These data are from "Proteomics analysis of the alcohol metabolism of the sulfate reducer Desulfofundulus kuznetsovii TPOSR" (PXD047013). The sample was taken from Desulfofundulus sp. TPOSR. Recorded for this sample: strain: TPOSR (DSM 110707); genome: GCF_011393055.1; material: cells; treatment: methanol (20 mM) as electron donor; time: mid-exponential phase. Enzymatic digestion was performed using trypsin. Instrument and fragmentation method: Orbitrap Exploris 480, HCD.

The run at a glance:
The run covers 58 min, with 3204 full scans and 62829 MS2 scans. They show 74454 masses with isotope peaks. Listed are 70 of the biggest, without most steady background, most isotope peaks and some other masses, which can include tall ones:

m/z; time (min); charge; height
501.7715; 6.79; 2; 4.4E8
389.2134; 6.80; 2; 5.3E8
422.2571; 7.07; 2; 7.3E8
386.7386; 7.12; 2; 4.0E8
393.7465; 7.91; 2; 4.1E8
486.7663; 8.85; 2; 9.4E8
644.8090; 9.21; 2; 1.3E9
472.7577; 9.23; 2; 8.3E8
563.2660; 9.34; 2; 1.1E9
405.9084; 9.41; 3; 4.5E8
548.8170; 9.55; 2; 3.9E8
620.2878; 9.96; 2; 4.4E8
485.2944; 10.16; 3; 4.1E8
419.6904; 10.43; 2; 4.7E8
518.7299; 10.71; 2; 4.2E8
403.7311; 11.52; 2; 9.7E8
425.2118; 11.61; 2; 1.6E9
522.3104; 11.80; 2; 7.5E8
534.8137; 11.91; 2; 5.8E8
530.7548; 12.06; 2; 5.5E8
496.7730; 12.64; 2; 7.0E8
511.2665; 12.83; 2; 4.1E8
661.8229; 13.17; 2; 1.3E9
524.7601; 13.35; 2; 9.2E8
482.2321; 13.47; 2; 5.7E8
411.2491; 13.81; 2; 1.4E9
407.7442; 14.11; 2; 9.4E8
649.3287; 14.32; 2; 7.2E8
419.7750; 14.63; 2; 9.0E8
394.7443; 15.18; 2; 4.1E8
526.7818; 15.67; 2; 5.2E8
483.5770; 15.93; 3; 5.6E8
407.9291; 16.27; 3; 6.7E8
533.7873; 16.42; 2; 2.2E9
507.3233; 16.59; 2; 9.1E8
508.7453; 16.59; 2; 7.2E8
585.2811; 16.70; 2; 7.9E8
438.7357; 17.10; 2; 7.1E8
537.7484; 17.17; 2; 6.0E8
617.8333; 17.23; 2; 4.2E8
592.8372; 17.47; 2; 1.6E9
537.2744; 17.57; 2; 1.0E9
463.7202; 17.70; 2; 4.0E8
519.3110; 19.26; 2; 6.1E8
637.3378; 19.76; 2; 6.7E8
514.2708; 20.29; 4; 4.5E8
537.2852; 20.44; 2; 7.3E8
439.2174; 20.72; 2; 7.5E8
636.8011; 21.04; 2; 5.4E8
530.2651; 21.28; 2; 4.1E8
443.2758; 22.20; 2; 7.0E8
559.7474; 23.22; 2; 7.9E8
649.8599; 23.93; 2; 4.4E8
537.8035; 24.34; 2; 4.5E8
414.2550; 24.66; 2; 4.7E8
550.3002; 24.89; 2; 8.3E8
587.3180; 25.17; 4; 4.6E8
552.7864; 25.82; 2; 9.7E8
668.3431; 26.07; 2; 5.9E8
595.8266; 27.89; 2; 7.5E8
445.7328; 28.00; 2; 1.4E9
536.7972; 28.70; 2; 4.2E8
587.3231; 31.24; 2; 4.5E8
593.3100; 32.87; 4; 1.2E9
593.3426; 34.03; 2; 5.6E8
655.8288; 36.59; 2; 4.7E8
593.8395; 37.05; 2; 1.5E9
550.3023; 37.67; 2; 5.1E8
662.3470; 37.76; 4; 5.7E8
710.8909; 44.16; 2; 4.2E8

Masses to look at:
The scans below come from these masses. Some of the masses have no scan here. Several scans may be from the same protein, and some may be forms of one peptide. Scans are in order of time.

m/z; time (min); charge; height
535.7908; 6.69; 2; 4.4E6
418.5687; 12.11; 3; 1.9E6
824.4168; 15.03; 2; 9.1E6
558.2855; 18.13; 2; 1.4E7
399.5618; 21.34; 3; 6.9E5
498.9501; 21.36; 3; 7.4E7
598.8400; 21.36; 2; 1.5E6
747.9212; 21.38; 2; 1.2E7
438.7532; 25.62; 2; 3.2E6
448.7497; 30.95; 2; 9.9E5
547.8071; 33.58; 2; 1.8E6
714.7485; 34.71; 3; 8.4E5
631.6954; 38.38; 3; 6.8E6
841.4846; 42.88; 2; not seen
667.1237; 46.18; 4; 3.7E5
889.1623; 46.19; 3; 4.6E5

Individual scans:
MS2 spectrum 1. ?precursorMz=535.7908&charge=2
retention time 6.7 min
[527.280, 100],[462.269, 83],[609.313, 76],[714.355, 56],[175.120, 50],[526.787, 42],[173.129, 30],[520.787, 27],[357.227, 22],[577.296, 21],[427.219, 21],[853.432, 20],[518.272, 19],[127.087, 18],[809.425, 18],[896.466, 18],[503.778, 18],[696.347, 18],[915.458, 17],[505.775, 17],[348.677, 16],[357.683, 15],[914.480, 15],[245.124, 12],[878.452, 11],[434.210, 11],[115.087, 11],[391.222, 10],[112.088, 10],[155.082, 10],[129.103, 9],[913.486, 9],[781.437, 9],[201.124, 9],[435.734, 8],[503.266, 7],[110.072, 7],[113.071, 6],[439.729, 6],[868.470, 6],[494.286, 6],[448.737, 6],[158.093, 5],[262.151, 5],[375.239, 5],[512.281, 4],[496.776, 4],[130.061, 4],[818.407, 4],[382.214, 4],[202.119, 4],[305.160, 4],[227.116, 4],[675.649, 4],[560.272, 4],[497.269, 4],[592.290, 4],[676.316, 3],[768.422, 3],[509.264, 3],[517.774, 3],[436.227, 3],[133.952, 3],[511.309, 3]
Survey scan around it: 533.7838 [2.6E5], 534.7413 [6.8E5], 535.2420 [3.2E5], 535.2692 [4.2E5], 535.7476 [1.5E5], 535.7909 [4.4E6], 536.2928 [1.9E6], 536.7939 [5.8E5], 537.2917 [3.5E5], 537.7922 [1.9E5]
Candidate sequences:
#1 SIRHDSISR: 99%
Source protein: 4-hydroxy-tetrahydrodipicolinate reductase (dapB, A0A1M6B6A5, Desulfofundulus thermosubterraneus)
Peak identities: H immonium (110.072), R-NH3 immonium (112.088), y1-NH3 (158.093), a2 (173.129), y1 (175.120), b2 (201.124), y2-NH3 (245.124), y2 (262.151), b5²⁺ (305.160), b6²⁺ (348.677), b3 (357.227), y6²⁺ (357.683), y3 (375.239), y7-NH3²⁺ (427.219), y7²⁺ (435.734), b8-H2O²⁺ (439.729), b8²⁺ (448.737), y4 (462.269), b4 (494.286), prec-H2O²⁺ (526.787), prec-NH3²⁺ (527.280), y5-NH3 (560.272), y5 (577.296), b5-NH3 (592.290), b5 (609.313), b6 (696.347), y6 (714.355), a7 (781.437), b7 (809.425), y7-NH3 (853.432), a8 (868.470), b8-H2O (878.452), b8 (896.466)

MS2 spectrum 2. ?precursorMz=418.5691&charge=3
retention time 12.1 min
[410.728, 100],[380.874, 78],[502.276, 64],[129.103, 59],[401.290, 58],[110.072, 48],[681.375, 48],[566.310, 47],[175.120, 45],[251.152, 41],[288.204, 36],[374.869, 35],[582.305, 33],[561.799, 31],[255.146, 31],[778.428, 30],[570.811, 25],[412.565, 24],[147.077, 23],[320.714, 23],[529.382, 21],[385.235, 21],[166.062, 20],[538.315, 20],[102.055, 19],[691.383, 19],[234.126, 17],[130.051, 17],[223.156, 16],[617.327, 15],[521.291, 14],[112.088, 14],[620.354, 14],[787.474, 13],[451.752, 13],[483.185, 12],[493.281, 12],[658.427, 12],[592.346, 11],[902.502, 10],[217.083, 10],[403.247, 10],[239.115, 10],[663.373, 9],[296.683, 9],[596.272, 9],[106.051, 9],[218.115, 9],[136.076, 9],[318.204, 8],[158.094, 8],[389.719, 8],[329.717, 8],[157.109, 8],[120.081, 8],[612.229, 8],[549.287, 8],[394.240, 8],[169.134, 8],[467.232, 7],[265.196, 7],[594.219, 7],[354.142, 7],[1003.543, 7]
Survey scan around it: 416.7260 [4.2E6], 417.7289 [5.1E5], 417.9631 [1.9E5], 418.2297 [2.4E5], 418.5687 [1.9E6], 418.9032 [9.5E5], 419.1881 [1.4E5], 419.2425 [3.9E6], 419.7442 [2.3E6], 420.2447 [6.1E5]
Candidate sequences:
#1 LHTDEEKILR: 99%
Source protein: DNA-directed RNA polymerase subunit alpha (rpoA, A0A1M6GAI9, Desulfofundulus thermosubterraneus)
Peak identities: E immonium (102.055), H immonium (110.072), R-NH3 immonium (112.088), y1-H2O (157.109), y1-NH3 (158.094), y1 (175.120), TD internal (217.083), a2 (223.156), HT internal (239.115), b2 (251.152), y4²⁺ (265.196), y2 (288.204), y5-H2O²⁺ (320.714), y5²⁺ (329.717), HTD internal (354.142), y9³⁺ (380.874), y6-H2O²⁺ (385.235), y6²⁺ (394.240), y3 (401.290), prec-H2O³⁺ (412.565), y7²⁺ (451.752), b4 (467.232), HTDE internal (483.185), y8²⁺ (502.276), y4 (529.382), y9-H2O²⁺ (561.799), y9²⁺ (570.811), b5 (596.272), y5 (658.427), y6 (787.474), y7 (902.502), y8 (1003.543)

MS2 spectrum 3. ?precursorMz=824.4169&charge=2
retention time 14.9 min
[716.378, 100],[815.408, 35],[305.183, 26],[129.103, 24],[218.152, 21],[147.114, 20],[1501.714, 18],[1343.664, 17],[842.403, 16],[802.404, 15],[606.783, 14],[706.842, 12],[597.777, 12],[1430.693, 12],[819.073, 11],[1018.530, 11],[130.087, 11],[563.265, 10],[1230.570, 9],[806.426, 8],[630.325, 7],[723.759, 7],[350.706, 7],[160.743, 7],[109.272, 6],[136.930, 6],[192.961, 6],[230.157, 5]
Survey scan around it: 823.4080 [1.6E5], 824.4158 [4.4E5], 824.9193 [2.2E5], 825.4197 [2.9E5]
Candidate sequences:
#1 TDGSIRPDEATSLSAK: 90%
Source protein: DNA-directed RNA polymerase subunit alpha (rpoA, A0A1M6GAI9, Desulfofundulus thermosubterraneus)
Peak identities: y1-H2O (129.103), y1-NH3 (130.087), y1 (147.114), y2 (218.152), y3 (305.183), b11-H2O²⁺ (563.265), b12-H2O²⁺ (606.783), b6 (630.325), b14-H2O²⁺ (706.842), y14²⁺ (716.378), y8 (806.426), prec-H2O²⁺ (815.408), b8 (842.403), b12 (1230.570), b13 (1343.664), b14 (1430.693), b15 (1501.714)

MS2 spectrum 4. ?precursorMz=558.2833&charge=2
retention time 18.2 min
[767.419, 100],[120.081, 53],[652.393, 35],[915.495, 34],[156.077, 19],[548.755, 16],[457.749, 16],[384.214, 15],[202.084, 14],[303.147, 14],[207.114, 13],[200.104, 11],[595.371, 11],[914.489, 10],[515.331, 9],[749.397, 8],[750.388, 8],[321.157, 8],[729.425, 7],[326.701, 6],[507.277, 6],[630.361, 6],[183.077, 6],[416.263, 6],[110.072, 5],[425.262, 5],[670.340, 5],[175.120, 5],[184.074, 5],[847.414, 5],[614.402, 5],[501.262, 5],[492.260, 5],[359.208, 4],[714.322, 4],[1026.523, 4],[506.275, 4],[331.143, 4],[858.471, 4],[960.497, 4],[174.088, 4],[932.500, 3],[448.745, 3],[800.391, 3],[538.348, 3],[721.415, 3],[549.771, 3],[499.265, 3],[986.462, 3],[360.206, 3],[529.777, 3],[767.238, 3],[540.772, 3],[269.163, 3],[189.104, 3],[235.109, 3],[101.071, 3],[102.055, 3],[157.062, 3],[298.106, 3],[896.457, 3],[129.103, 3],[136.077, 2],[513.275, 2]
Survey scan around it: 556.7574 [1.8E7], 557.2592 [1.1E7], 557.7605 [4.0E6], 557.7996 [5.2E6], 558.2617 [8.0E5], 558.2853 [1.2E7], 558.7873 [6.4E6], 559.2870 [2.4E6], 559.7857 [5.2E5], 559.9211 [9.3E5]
Candidate sequences:
#1 GGSFDGGIRIH: 90%
Source protein: 4-hydroxy-tetrahydrodipicolinate reductase (dapB, A0A1M6B6A5, Desulfofundulus thermosubterraneus)
Peak identities: H immonium (110.072), F immonium (120.081), y1 (156.077), a3 (174.088), b3-H2O (184.074), b3 (202.084), SF-CO internal (207.114), SF internal (235.109), y2 (269.163), y6²⁺ (326.701), b4-H2O (331.143), y7²⁺ (384.214), y3 (425.262), y8-H2O²⁺ (448.745), y8²⁺ (457.749), y9-H2O²⁺ (492.260), y9²⁺ (501.262), y10²⁺ (529.777), y4 (538.348), prec-NH3²⁺ (549.771), y5 (595.371), y6 (652.393), y7-NH3 (750.388), y7 (767.419), b9 (847.414), y8 (914.489), a10 (932.500), b10 (960.497)

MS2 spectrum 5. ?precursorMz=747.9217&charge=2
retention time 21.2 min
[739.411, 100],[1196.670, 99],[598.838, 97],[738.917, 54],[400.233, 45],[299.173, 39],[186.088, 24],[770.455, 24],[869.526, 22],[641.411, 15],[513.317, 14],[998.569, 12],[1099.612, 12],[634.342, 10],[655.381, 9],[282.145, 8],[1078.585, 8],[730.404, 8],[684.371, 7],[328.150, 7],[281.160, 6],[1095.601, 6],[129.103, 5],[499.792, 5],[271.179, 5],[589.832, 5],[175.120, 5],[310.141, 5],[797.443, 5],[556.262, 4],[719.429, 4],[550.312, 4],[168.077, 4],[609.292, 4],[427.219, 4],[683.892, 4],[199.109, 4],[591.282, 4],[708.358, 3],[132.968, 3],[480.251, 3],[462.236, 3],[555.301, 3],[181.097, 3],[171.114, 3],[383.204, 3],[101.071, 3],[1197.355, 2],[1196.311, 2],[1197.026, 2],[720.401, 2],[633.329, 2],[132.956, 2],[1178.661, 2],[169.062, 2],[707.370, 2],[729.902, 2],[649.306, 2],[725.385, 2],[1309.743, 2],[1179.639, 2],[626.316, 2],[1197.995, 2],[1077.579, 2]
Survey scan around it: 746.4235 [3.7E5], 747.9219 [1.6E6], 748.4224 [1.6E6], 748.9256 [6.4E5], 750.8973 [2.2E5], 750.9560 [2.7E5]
Candidate sequences:
#1 QGLPTEVEKIPGAR: 99%
Source protein: 4-hydroxy-tetrahydrodipicolinate reductase (dapB, A0A1M6B6A5, Desulfofundulus thermosubterraneus)
Peak identities: a1 (101.071), b2-H2O (168.077), b2-NH3 (169.062), GL internal (171.114), y1 (175.120), PT-H2O internal (181.097), b2 (186.088), PT internal (199.109), a3 (271.179), b3-H2O (281.160), b3-NH3 (282.145), b3 (299.173), PTE-H2O internal (310.141), PTE internal (328.150), y4-NH3 (383.204), y4 (400.233), PTEV internal (427.219), b5-NH3 (480.251), y9²⁺ (499.792), y5 (513.317), y10²⁺ (550.312), PTEVE internal (556.262), y11-H2O²⁺ (589.832), y11²⁺ (598.838), b6-NH3 (609.292), b6 (626.316), y6 (641.411), y12²⁺ (655.381), y13²⁺ (683.892), b7-H2O (707.370), b7-NH3 (708.358), b7 (725.385), prec-H2O²⁺ (738.917), prec-NH3²⁺ (739.411), y7 (770.455), y8 (869.526), y9 (998.569), b10-NH3 (1078.585), b10 (1095.601), y10 (1099.612), y11-H2O (1178.661), y11-NH3 (1179.639), y11 (1196.670), y12 (1309.743)

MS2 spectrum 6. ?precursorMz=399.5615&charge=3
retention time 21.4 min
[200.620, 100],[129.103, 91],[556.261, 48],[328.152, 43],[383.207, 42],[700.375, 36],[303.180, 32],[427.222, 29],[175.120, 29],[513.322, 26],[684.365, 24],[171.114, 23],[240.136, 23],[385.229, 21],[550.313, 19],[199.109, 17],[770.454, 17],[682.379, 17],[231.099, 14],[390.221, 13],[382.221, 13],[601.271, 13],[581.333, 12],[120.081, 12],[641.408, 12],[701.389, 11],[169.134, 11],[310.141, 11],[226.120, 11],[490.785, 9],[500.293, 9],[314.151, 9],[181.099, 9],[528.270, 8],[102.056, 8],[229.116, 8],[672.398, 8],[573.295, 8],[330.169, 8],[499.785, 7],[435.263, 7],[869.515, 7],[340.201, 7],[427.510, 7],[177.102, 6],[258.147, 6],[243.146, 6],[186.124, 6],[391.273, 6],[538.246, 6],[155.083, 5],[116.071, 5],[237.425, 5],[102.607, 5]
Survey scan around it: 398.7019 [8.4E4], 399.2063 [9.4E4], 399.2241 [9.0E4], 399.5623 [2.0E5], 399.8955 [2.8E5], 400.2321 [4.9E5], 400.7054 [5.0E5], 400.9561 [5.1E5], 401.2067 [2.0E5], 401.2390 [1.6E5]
Compared with scan 5, the neutral mass is about 298.17 Da lighter. The peaks in common include scan 5's y1, y5, y6, y7, y8, y9²⁺ and y10²⁺. Moved by the same mass: that scan's b6 to 328.152 (b3 here), b7 to 427.222 (b4 here).
Candidate sequences:
#1 PTEVEKIPGAR: 99%
Source protein: 4-hydroxy-tetrahydrodipicolinate reductase (dapB, A0A1M6B6A5, Desulfofundulus thermosubterraneus)
Peak identities: E immonium (102.056), PG internal (155.083), a2 (171.114), y1 (175.120), b2-H2O (181.099), b2 (199.109), y4²⁺ (200.620), PGA internal (226.120), TE internal (231.099), EK-H2O internal (240.136), EK internal (258.147), y3 (303.180), b3-H2O (310.141), b3 (328.152), TEV internal (330.169), y4-H2O (382.221), y4-NH3 (383.207), b7-H2O²⁺ (390.221), b4 (427.222), y8²⁺ (435.263), y9-H2O²⁺ (490.785), y9²⁺ (499.785), y5 (513.322), a5 (528.270), b5-H2O (538.246), y10²⁺ (550.313), b5 (556.261), y6 (641.408), b6 (684.365), y7 (770.454), y8 (869.515)

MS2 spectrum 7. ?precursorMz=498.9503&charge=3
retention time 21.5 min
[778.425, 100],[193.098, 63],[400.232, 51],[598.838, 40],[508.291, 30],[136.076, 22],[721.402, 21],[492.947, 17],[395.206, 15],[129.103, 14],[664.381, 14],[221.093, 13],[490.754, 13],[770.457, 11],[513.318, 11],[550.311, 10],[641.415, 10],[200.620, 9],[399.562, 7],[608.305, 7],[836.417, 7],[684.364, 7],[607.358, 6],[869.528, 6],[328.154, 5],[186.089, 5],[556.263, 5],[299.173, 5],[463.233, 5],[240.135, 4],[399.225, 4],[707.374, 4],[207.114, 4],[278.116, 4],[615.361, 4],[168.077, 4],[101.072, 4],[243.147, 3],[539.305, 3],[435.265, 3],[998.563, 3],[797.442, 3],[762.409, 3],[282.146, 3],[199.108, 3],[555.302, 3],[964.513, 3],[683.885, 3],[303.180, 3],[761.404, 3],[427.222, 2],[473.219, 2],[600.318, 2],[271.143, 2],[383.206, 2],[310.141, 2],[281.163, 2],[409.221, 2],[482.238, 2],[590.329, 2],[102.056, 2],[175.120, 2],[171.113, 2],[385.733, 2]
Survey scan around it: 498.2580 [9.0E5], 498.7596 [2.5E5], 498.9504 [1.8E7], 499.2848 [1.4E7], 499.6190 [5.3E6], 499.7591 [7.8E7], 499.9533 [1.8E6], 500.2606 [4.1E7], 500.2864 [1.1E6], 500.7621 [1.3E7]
The same neutral mass as scan 5, at another charge and at about the same time. Shared peaks include that scan's y4, y5, y6, y7, y8, y9, y10²⁺ and y11²⁺.
Candidate sequences:
#1 QGLPTEVEKIPGAR: 99%
Source protein: 4-hydroxy-tetrahydrodipicolinate reductase (dapB, A0A1M6B6A5, Desulfofundulus thermosubterraneus)
Peak identities: a1 (101.072), E immonium (102.056), b2-H2O (168.077), y1 (175.120), b2 (186.089), y4²⁺ (200.620), b3-H2O (281.163), b3-NH3 (282.146), b3 (299.173), y3 (303.180), PTE-H2O internal (310.141), PTE internal (328.154), y4-NH3 (383.206), y7²⁺ (385.733), y11³⁺ (399.562), y4 (400.232), PTEV internal (427.222), y8²⁺ (435.265), prec-H2O³⁺ (492.947), y5 (513.318), b10-H2O²⁺ (539.305), y10²⁺ (550.311), PTEVE internal (556.263), y11-NH3²⁺ (590.329), y11²⁺ (598.838), b6-H2O (608.305), y6 (641.415), PTEVEK internal (684.364), b7-H2O (707.374), y7 (770.457), b8-H2O (836.417), y8 (869.528), b9-H2O (964.513), y9 (998.563)

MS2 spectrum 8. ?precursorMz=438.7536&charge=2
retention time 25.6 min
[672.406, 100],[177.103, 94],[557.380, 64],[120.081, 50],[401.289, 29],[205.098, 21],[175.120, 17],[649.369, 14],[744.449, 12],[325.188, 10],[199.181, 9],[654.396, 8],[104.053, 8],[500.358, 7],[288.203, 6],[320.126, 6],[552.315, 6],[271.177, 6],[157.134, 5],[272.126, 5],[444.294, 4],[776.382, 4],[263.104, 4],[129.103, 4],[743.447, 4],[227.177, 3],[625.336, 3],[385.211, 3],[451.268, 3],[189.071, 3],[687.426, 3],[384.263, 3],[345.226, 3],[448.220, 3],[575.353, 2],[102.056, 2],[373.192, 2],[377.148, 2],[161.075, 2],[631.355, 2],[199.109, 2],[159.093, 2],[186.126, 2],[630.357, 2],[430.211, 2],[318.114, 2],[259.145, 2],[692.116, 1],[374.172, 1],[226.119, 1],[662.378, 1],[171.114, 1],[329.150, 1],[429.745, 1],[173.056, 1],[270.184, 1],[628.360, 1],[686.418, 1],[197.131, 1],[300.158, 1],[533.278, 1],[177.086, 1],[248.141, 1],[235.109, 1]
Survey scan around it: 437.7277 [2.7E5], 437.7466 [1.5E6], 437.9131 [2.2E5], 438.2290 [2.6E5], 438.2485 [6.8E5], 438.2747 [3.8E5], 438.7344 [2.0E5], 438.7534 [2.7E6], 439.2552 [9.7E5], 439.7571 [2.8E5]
Candidate sequences:
#1 GFDGVIIR: 99%
Source protein: Aldehyde:ferredoxin oxidoreductase (SAMN02745219_01158, A0A1M6EA87, Desulfofundulus thermosubterraneus)
Peak identities: F immonium (120.081), DG internal (173.056), y1 (175.120), a2 (177.103), II-CO internal (199.181), b2 (205.098), II internal (227.177), FD-CO internal (235.109), FD internal (263.104), GVI internal (270.184), y2-NH3 (271.177), DGV internal (272.126), y2 (288.203), b3 (320.126), b4 (377.148), y3-NH3 (384.263), DGVI internal (385.211), y3 (401.289), prec-H2O²⁺ (429.745), y4 (500.358), y5 (557.380), y6-H2O (654.396), y6 (672.406)

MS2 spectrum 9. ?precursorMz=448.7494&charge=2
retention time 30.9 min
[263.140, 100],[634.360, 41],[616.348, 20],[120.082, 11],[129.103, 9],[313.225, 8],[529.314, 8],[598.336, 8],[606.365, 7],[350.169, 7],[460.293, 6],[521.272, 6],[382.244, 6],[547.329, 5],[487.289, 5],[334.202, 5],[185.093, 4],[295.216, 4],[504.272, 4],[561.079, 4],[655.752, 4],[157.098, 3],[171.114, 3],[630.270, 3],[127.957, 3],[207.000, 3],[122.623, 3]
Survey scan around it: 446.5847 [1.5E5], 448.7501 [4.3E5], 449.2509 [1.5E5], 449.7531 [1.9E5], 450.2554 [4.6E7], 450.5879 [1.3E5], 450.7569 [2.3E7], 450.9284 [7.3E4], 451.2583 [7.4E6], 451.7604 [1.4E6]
Candidate sequences:
#1 KAIFSSPF: 98%
Source protein: Aldehyde:ferredoxin oxidoreductase (SAMN02745219_01158, A0A1M6EA87, Desulfofundulus thermosubterraneus)
Peak identities: F immonium (120.082), SP-CO internal (157.098), SP internal (185.093), y2 (263.140), b3-H2O (295.216), b3 (313.225), y3 (350.169), b4 (460.293), b5-H2O (529.314), b5 (547.329), a6 (606.365), b6-H2O (616.348), b6 (634.360)

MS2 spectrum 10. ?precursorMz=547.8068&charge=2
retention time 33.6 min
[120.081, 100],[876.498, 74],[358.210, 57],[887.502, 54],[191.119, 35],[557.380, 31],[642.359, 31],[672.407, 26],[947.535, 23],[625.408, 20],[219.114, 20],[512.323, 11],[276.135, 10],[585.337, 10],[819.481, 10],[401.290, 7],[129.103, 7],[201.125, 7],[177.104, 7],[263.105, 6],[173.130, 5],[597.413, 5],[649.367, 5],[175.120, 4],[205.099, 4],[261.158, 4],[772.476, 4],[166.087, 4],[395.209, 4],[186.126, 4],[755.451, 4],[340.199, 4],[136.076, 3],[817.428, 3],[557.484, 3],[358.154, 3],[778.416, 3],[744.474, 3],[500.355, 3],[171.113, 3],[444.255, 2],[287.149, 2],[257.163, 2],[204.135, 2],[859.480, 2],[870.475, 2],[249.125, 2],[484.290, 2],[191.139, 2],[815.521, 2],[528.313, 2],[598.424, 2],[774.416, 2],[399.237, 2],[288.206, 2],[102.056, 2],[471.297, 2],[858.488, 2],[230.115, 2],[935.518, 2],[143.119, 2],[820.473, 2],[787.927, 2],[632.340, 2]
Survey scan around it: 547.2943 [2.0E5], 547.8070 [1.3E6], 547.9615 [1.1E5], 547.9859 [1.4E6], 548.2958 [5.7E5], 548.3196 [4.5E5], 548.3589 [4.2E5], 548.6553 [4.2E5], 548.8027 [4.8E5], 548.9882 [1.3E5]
Against scan 8, the neutral mass is about 218.11 Da heavier. Shared peaks include that scan's y1, y2, y3, y4, y5 and y6.
Candidate sequences:
#1 FAGFDGVIIR: 99%
Source protein: Aldehyde:ferredoxin oxidoreductase (SAMN02745219_01158, A0A1M6EA87, Desulfofundulus thermosubterraneus)
Peak identities: F immonium (120.081), y1 (175.120), GF-CO internal (177.104), a2 (191.119), GF internal (205.099), b2 (219.114), FD internal (263.105), b3 (276.135), y2 (288.206), y3 (401.290), y4 (500.355), y5 (557.380), y6 (672.407), y7 (819.481), y8-H2O (858.488), y8-NH3 (859.480), y8 (876.498), y9 (947.535)

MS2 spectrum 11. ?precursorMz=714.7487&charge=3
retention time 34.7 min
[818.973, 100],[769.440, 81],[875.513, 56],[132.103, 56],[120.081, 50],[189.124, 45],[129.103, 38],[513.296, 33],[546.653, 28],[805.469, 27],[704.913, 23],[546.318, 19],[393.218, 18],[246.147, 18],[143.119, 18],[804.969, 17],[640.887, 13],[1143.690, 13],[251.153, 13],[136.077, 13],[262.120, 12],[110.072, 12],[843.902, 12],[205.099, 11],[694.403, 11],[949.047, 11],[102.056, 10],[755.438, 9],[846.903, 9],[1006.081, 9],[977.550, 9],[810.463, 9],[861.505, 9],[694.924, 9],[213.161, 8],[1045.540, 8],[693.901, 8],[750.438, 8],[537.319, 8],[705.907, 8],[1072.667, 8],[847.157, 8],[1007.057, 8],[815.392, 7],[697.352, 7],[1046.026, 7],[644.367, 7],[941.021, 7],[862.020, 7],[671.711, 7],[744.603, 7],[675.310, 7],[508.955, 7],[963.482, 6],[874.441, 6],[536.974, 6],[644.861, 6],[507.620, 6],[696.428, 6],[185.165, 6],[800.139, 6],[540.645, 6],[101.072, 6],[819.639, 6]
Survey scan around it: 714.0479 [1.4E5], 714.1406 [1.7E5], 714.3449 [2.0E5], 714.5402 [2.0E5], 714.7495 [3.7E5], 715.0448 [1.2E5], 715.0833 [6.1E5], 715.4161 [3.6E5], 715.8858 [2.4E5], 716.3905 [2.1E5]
Candidate sequences:
#1 IHSVRLPGLVAHQEVIFGGL: 99%
Source protein: 4-hydroxy-tetrahydrodipicolinate reductase (dapB, A0A1M6B6A5, Desulfofundulus thermosubterraneus)
Peak identities: Q immonium (101.072), E immonium (102.056), H immonium (110.072), F immonium (120.081), y1 (132.103), LV-CO internal (185.165), y2 (189.124), FG internal (205.099), LV internal (213.161), y3 (246.147), b2 (251.153), FGG internal (262.120), y4 (393.218), b12²⁺ (640.887), b13²⁺ (704.913), b14²⁺ (769.440), b15-NH3²⁺ (810.463), b15²⁺ (818.973), b16²⁺ (875.513), b17²⁺ (949.047), b18²⁺ (977.550), b19²⁺ (1006.081), b10 (1072.667), b11 (1143.690)

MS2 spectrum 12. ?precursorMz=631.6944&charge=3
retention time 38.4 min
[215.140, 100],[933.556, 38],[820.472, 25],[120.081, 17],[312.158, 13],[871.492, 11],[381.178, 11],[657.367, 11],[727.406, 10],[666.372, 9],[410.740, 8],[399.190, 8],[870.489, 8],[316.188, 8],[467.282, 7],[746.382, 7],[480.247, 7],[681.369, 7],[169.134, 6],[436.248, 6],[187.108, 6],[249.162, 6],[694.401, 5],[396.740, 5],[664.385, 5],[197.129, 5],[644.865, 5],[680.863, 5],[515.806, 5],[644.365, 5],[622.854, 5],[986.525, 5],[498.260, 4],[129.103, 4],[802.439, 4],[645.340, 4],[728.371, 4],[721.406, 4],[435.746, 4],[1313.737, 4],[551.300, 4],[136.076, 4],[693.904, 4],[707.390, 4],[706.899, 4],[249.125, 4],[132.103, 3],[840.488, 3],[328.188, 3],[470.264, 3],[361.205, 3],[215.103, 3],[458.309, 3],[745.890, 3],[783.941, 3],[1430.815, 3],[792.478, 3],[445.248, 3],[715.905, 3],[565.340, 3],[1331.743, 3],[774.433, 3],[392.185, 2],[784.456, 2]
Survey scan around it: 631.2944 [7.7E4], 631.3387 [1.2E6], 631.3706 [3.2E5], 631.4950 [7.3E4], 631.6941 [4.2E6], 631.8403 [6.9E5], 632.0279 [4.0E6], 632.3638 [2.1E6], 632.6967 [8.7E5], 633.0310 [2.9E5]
Candidate sequences:
#1 KGDHIIGVIPVDSVFTPV: 99%
Source protein: DNA-directed RNA polymerase subunit alpha (rpoA, A0A1M6GAI9, Desulfofundulus thermosubterraneus)
Peak identities: F immonium (120.081), SV internal (187.108), y2-H2O (197.129), VD internal (215.103), y2 (215.140), FT internal (249.125), PVD internal (312.158), y3 (316.188), b7²⁺ (361.205), PVDS internal (399.190), b8²⁺ (410.740), y4-H2O (445.248), b9²⁺ (467.282), PVDSV internal (498.260), b10²⁺ (515.806), b5 (551.300), b11²⁺ (565.340), b12²⁺ (622.854), b13-H2O²⁺ (657.367), b6 (664.385), b13²⁺ (666.372), b14-H2O²⁺ (706.899), b14-NH3²⁺ (707.390), b14²⁺ (715.905), b7 (721.406), y7-H2O (746.382), a8 (792.478), b8 (820.472), b9 (933.556), b13-H2O (1313.737), b13 (1331.743), b14 (1430.815)

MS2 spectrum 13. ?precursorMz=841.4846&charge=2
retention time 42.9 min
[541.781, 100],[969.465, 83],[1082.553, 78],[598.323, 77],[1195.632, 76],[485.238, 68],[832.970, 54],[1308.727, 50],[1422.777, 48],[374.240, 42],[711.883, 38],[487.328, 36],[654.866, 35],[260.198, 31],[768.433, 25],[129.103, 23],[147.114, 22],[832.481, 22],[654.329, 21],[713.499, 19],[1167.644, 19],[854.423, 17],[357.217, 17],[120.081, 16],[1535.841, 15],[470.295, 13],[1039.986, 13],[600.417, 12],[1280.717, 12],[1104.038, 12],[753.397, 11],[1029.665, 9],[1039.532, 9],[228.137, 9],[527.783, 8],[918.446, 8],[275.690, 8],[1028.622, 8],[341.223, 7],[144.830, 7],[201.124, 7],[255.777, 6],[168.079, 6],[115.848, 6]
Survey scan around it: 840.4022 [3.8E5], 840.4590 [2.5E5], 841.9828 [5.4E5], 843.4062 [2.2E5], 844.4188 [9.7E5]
Candidate sequences:
#1 PGVREDVTDIILNLK: 99%
Source protein: DNA-directed RNA polymerase subunit alpha (rpoA, A0A1M6GAI9, Desulfofundulus thermosubterraneus)
Peak identities: y1-H2O (129.103), y1 (147.114), VT internal (201.124), LN internal (228.137), y2 (260.198), ILN internal (341.223), y3-NH3 (357.217), y3 (374.240), y4-NH3 (470.295), b9²⁺ (485.238), y4 (487.328), b10²⁺ (541.781), b11²⁺ (598.323), y5 (600.417), b6 (654.329), b12²⁺ (654.866), b13²⁺ (711.883), y6 (713.499), b7 (753.397), b14²⁺ (768.433), prec-H2O²⁺ (832.481), prec-NH3²⁺ (832.970), b8 (854.423), b9 (969.465), y9 (1028.622), b10 (1082.553), a11 (1167.644), b11 (1195.632), b12 (1308.727), b13 (1422.777), b14 (1535.841)

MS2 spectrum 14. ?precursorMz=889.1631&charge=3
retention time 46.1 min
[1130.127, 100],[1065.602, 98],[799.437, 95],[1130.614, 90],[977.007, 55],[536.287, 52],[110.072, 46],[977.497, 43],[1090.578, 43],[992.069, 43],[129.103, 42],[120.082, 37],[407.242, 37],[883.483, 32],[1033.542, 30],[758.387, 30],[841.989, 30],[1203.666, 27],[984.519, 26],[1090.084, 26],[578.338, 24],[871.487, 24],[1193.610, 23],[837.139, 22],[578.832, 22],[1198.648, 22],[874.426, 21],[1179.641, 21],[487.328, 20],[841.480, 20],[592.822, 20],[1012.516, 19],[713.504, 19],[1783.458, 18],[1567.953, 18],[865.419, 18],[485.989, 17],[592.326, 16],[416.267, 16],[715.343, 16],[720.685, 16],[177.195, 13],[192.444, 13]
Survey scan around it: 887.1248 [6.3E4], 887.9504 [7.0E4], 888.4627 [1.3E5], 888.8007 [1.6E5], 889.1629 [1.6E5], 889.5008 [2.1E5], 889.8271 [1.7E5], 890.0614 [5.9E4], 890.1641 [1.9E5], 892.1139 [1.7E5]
Against scan 13, this peptide measures about 983.51 Da heavier. Shared peaks include scan 13's y4 and y6. Shifted by that mass, divided by the ion's charge: scan 13's b9²⁺ to 977.007 (b18²⁺ here), b10²⁺ to 1033.542 (b19²⁺ here), b11²⁺ to 1090.084 (b20²⁺ here), b13²⁺ to 1203.666 (b22²⁺ here).
Candidate sequences:
#1 GVLHEFSTIPGVREDVTDIILNLK: 90%
Source protein: DNA-directed RNA polymerase subunit alpha (rpoA, A0A1M6GAI9, Desulfofundulus thermosubterraneus)
Peak identities: H immonium (110.072), F immonium (120.082), a2 (129.103), b4 (407.242), y4 (487.328), b5 (536.287), y6 (713.504), y21³⁺ (799.437), y22³⁺ (837.139), y15²⁺ (841.480), y15²⁺ isotope (841.989), prec-NH3³⁺ (883.483), b18²⁺ (977.007), b9 (984.519), y18²⁺ (992.069), b19²⁺ (1033.542), y19²⁺ (1065.602), b20²⁺ (1090.084), b20²⁺ isotope (1090.578), y20²⁺ (1130.127), y21²⁺ (1198.648), b22²⁺ (1203.666)

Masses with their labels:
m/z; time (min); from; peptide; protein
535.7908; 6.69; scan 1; SIRHDSISR; dapB
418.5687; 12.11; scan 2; LHTDEEKILR; rpoA
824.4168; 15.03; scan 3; TDGSIRPDEATSLSAK; rpoA
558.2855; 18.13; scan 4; GGSFDGGIRIH; dapB
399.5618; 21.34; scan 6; PTEVEKIPGAR; dapB
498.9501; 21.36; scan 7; QGLPTEVEKIPGAR; dapB
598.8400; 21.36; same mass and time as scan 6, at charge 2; PTEVEKIPGAR; dapB
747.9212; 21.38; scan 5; QGLPTEVEKIPGAR; dapB
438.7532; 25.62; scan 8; GFDGVIIR; Aldehyde:ferredoxin oxidoreductase (A0A1M6EA87)
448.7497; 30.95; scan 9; KAIFSSPF; Aldehyde:ferredoxin oxidoreductase (A0A1M6EA87)
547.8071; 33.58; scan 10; FAGFDGVIIR; Aldehyde:ferredoxin oxidoreductase (A0A1M6EA87)
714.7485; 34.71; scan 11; IHSVRLPGLVAHQEVIFGGL; dapB
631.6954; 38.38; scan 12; KGDHIIGVIPVDSVFTPV; rpoA
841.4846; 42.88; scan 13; PGVREDVTDIILNLK; rpoA
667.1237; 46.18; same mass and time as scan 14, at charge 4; GVLHEFSTIPGVREDVTDIILNLK; rpoA
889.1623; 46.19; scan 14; GVLHEFSTIPGVREDVTDIILNLK; rpoA

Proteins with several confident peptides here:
- Scans 1, 4, 5, 6, 7 and 11: 5 peptides of 4-hydroxy-tetrahydrodipicolinate reductase (dapB, A0A1M6B6A5, Desulfofundulus thermosubterraneus). These scans cover residues 169-211 and 216-224 of its 254 residues.
- Scans 2, 3, 12, 13 and 14: 5 peptides of DNA-directed RNA polymerase subunit alpha (rpoA, A0A1M6GAI9, Desulfofundulus thermosubterraneus). These scans cover residues 60-83, 89-98, 156-173 and 200-215 of its 315 residues.
- Scans 8, 9 and 10: 3 peptides of Aldehyde:ferredoxin oxidoreductase (SAMN02745219_01158, A0A1M6EA87, Desulfofundulus thermosubterraneus). These scans cover residues 104-113 and 226-233 of its 650 residues.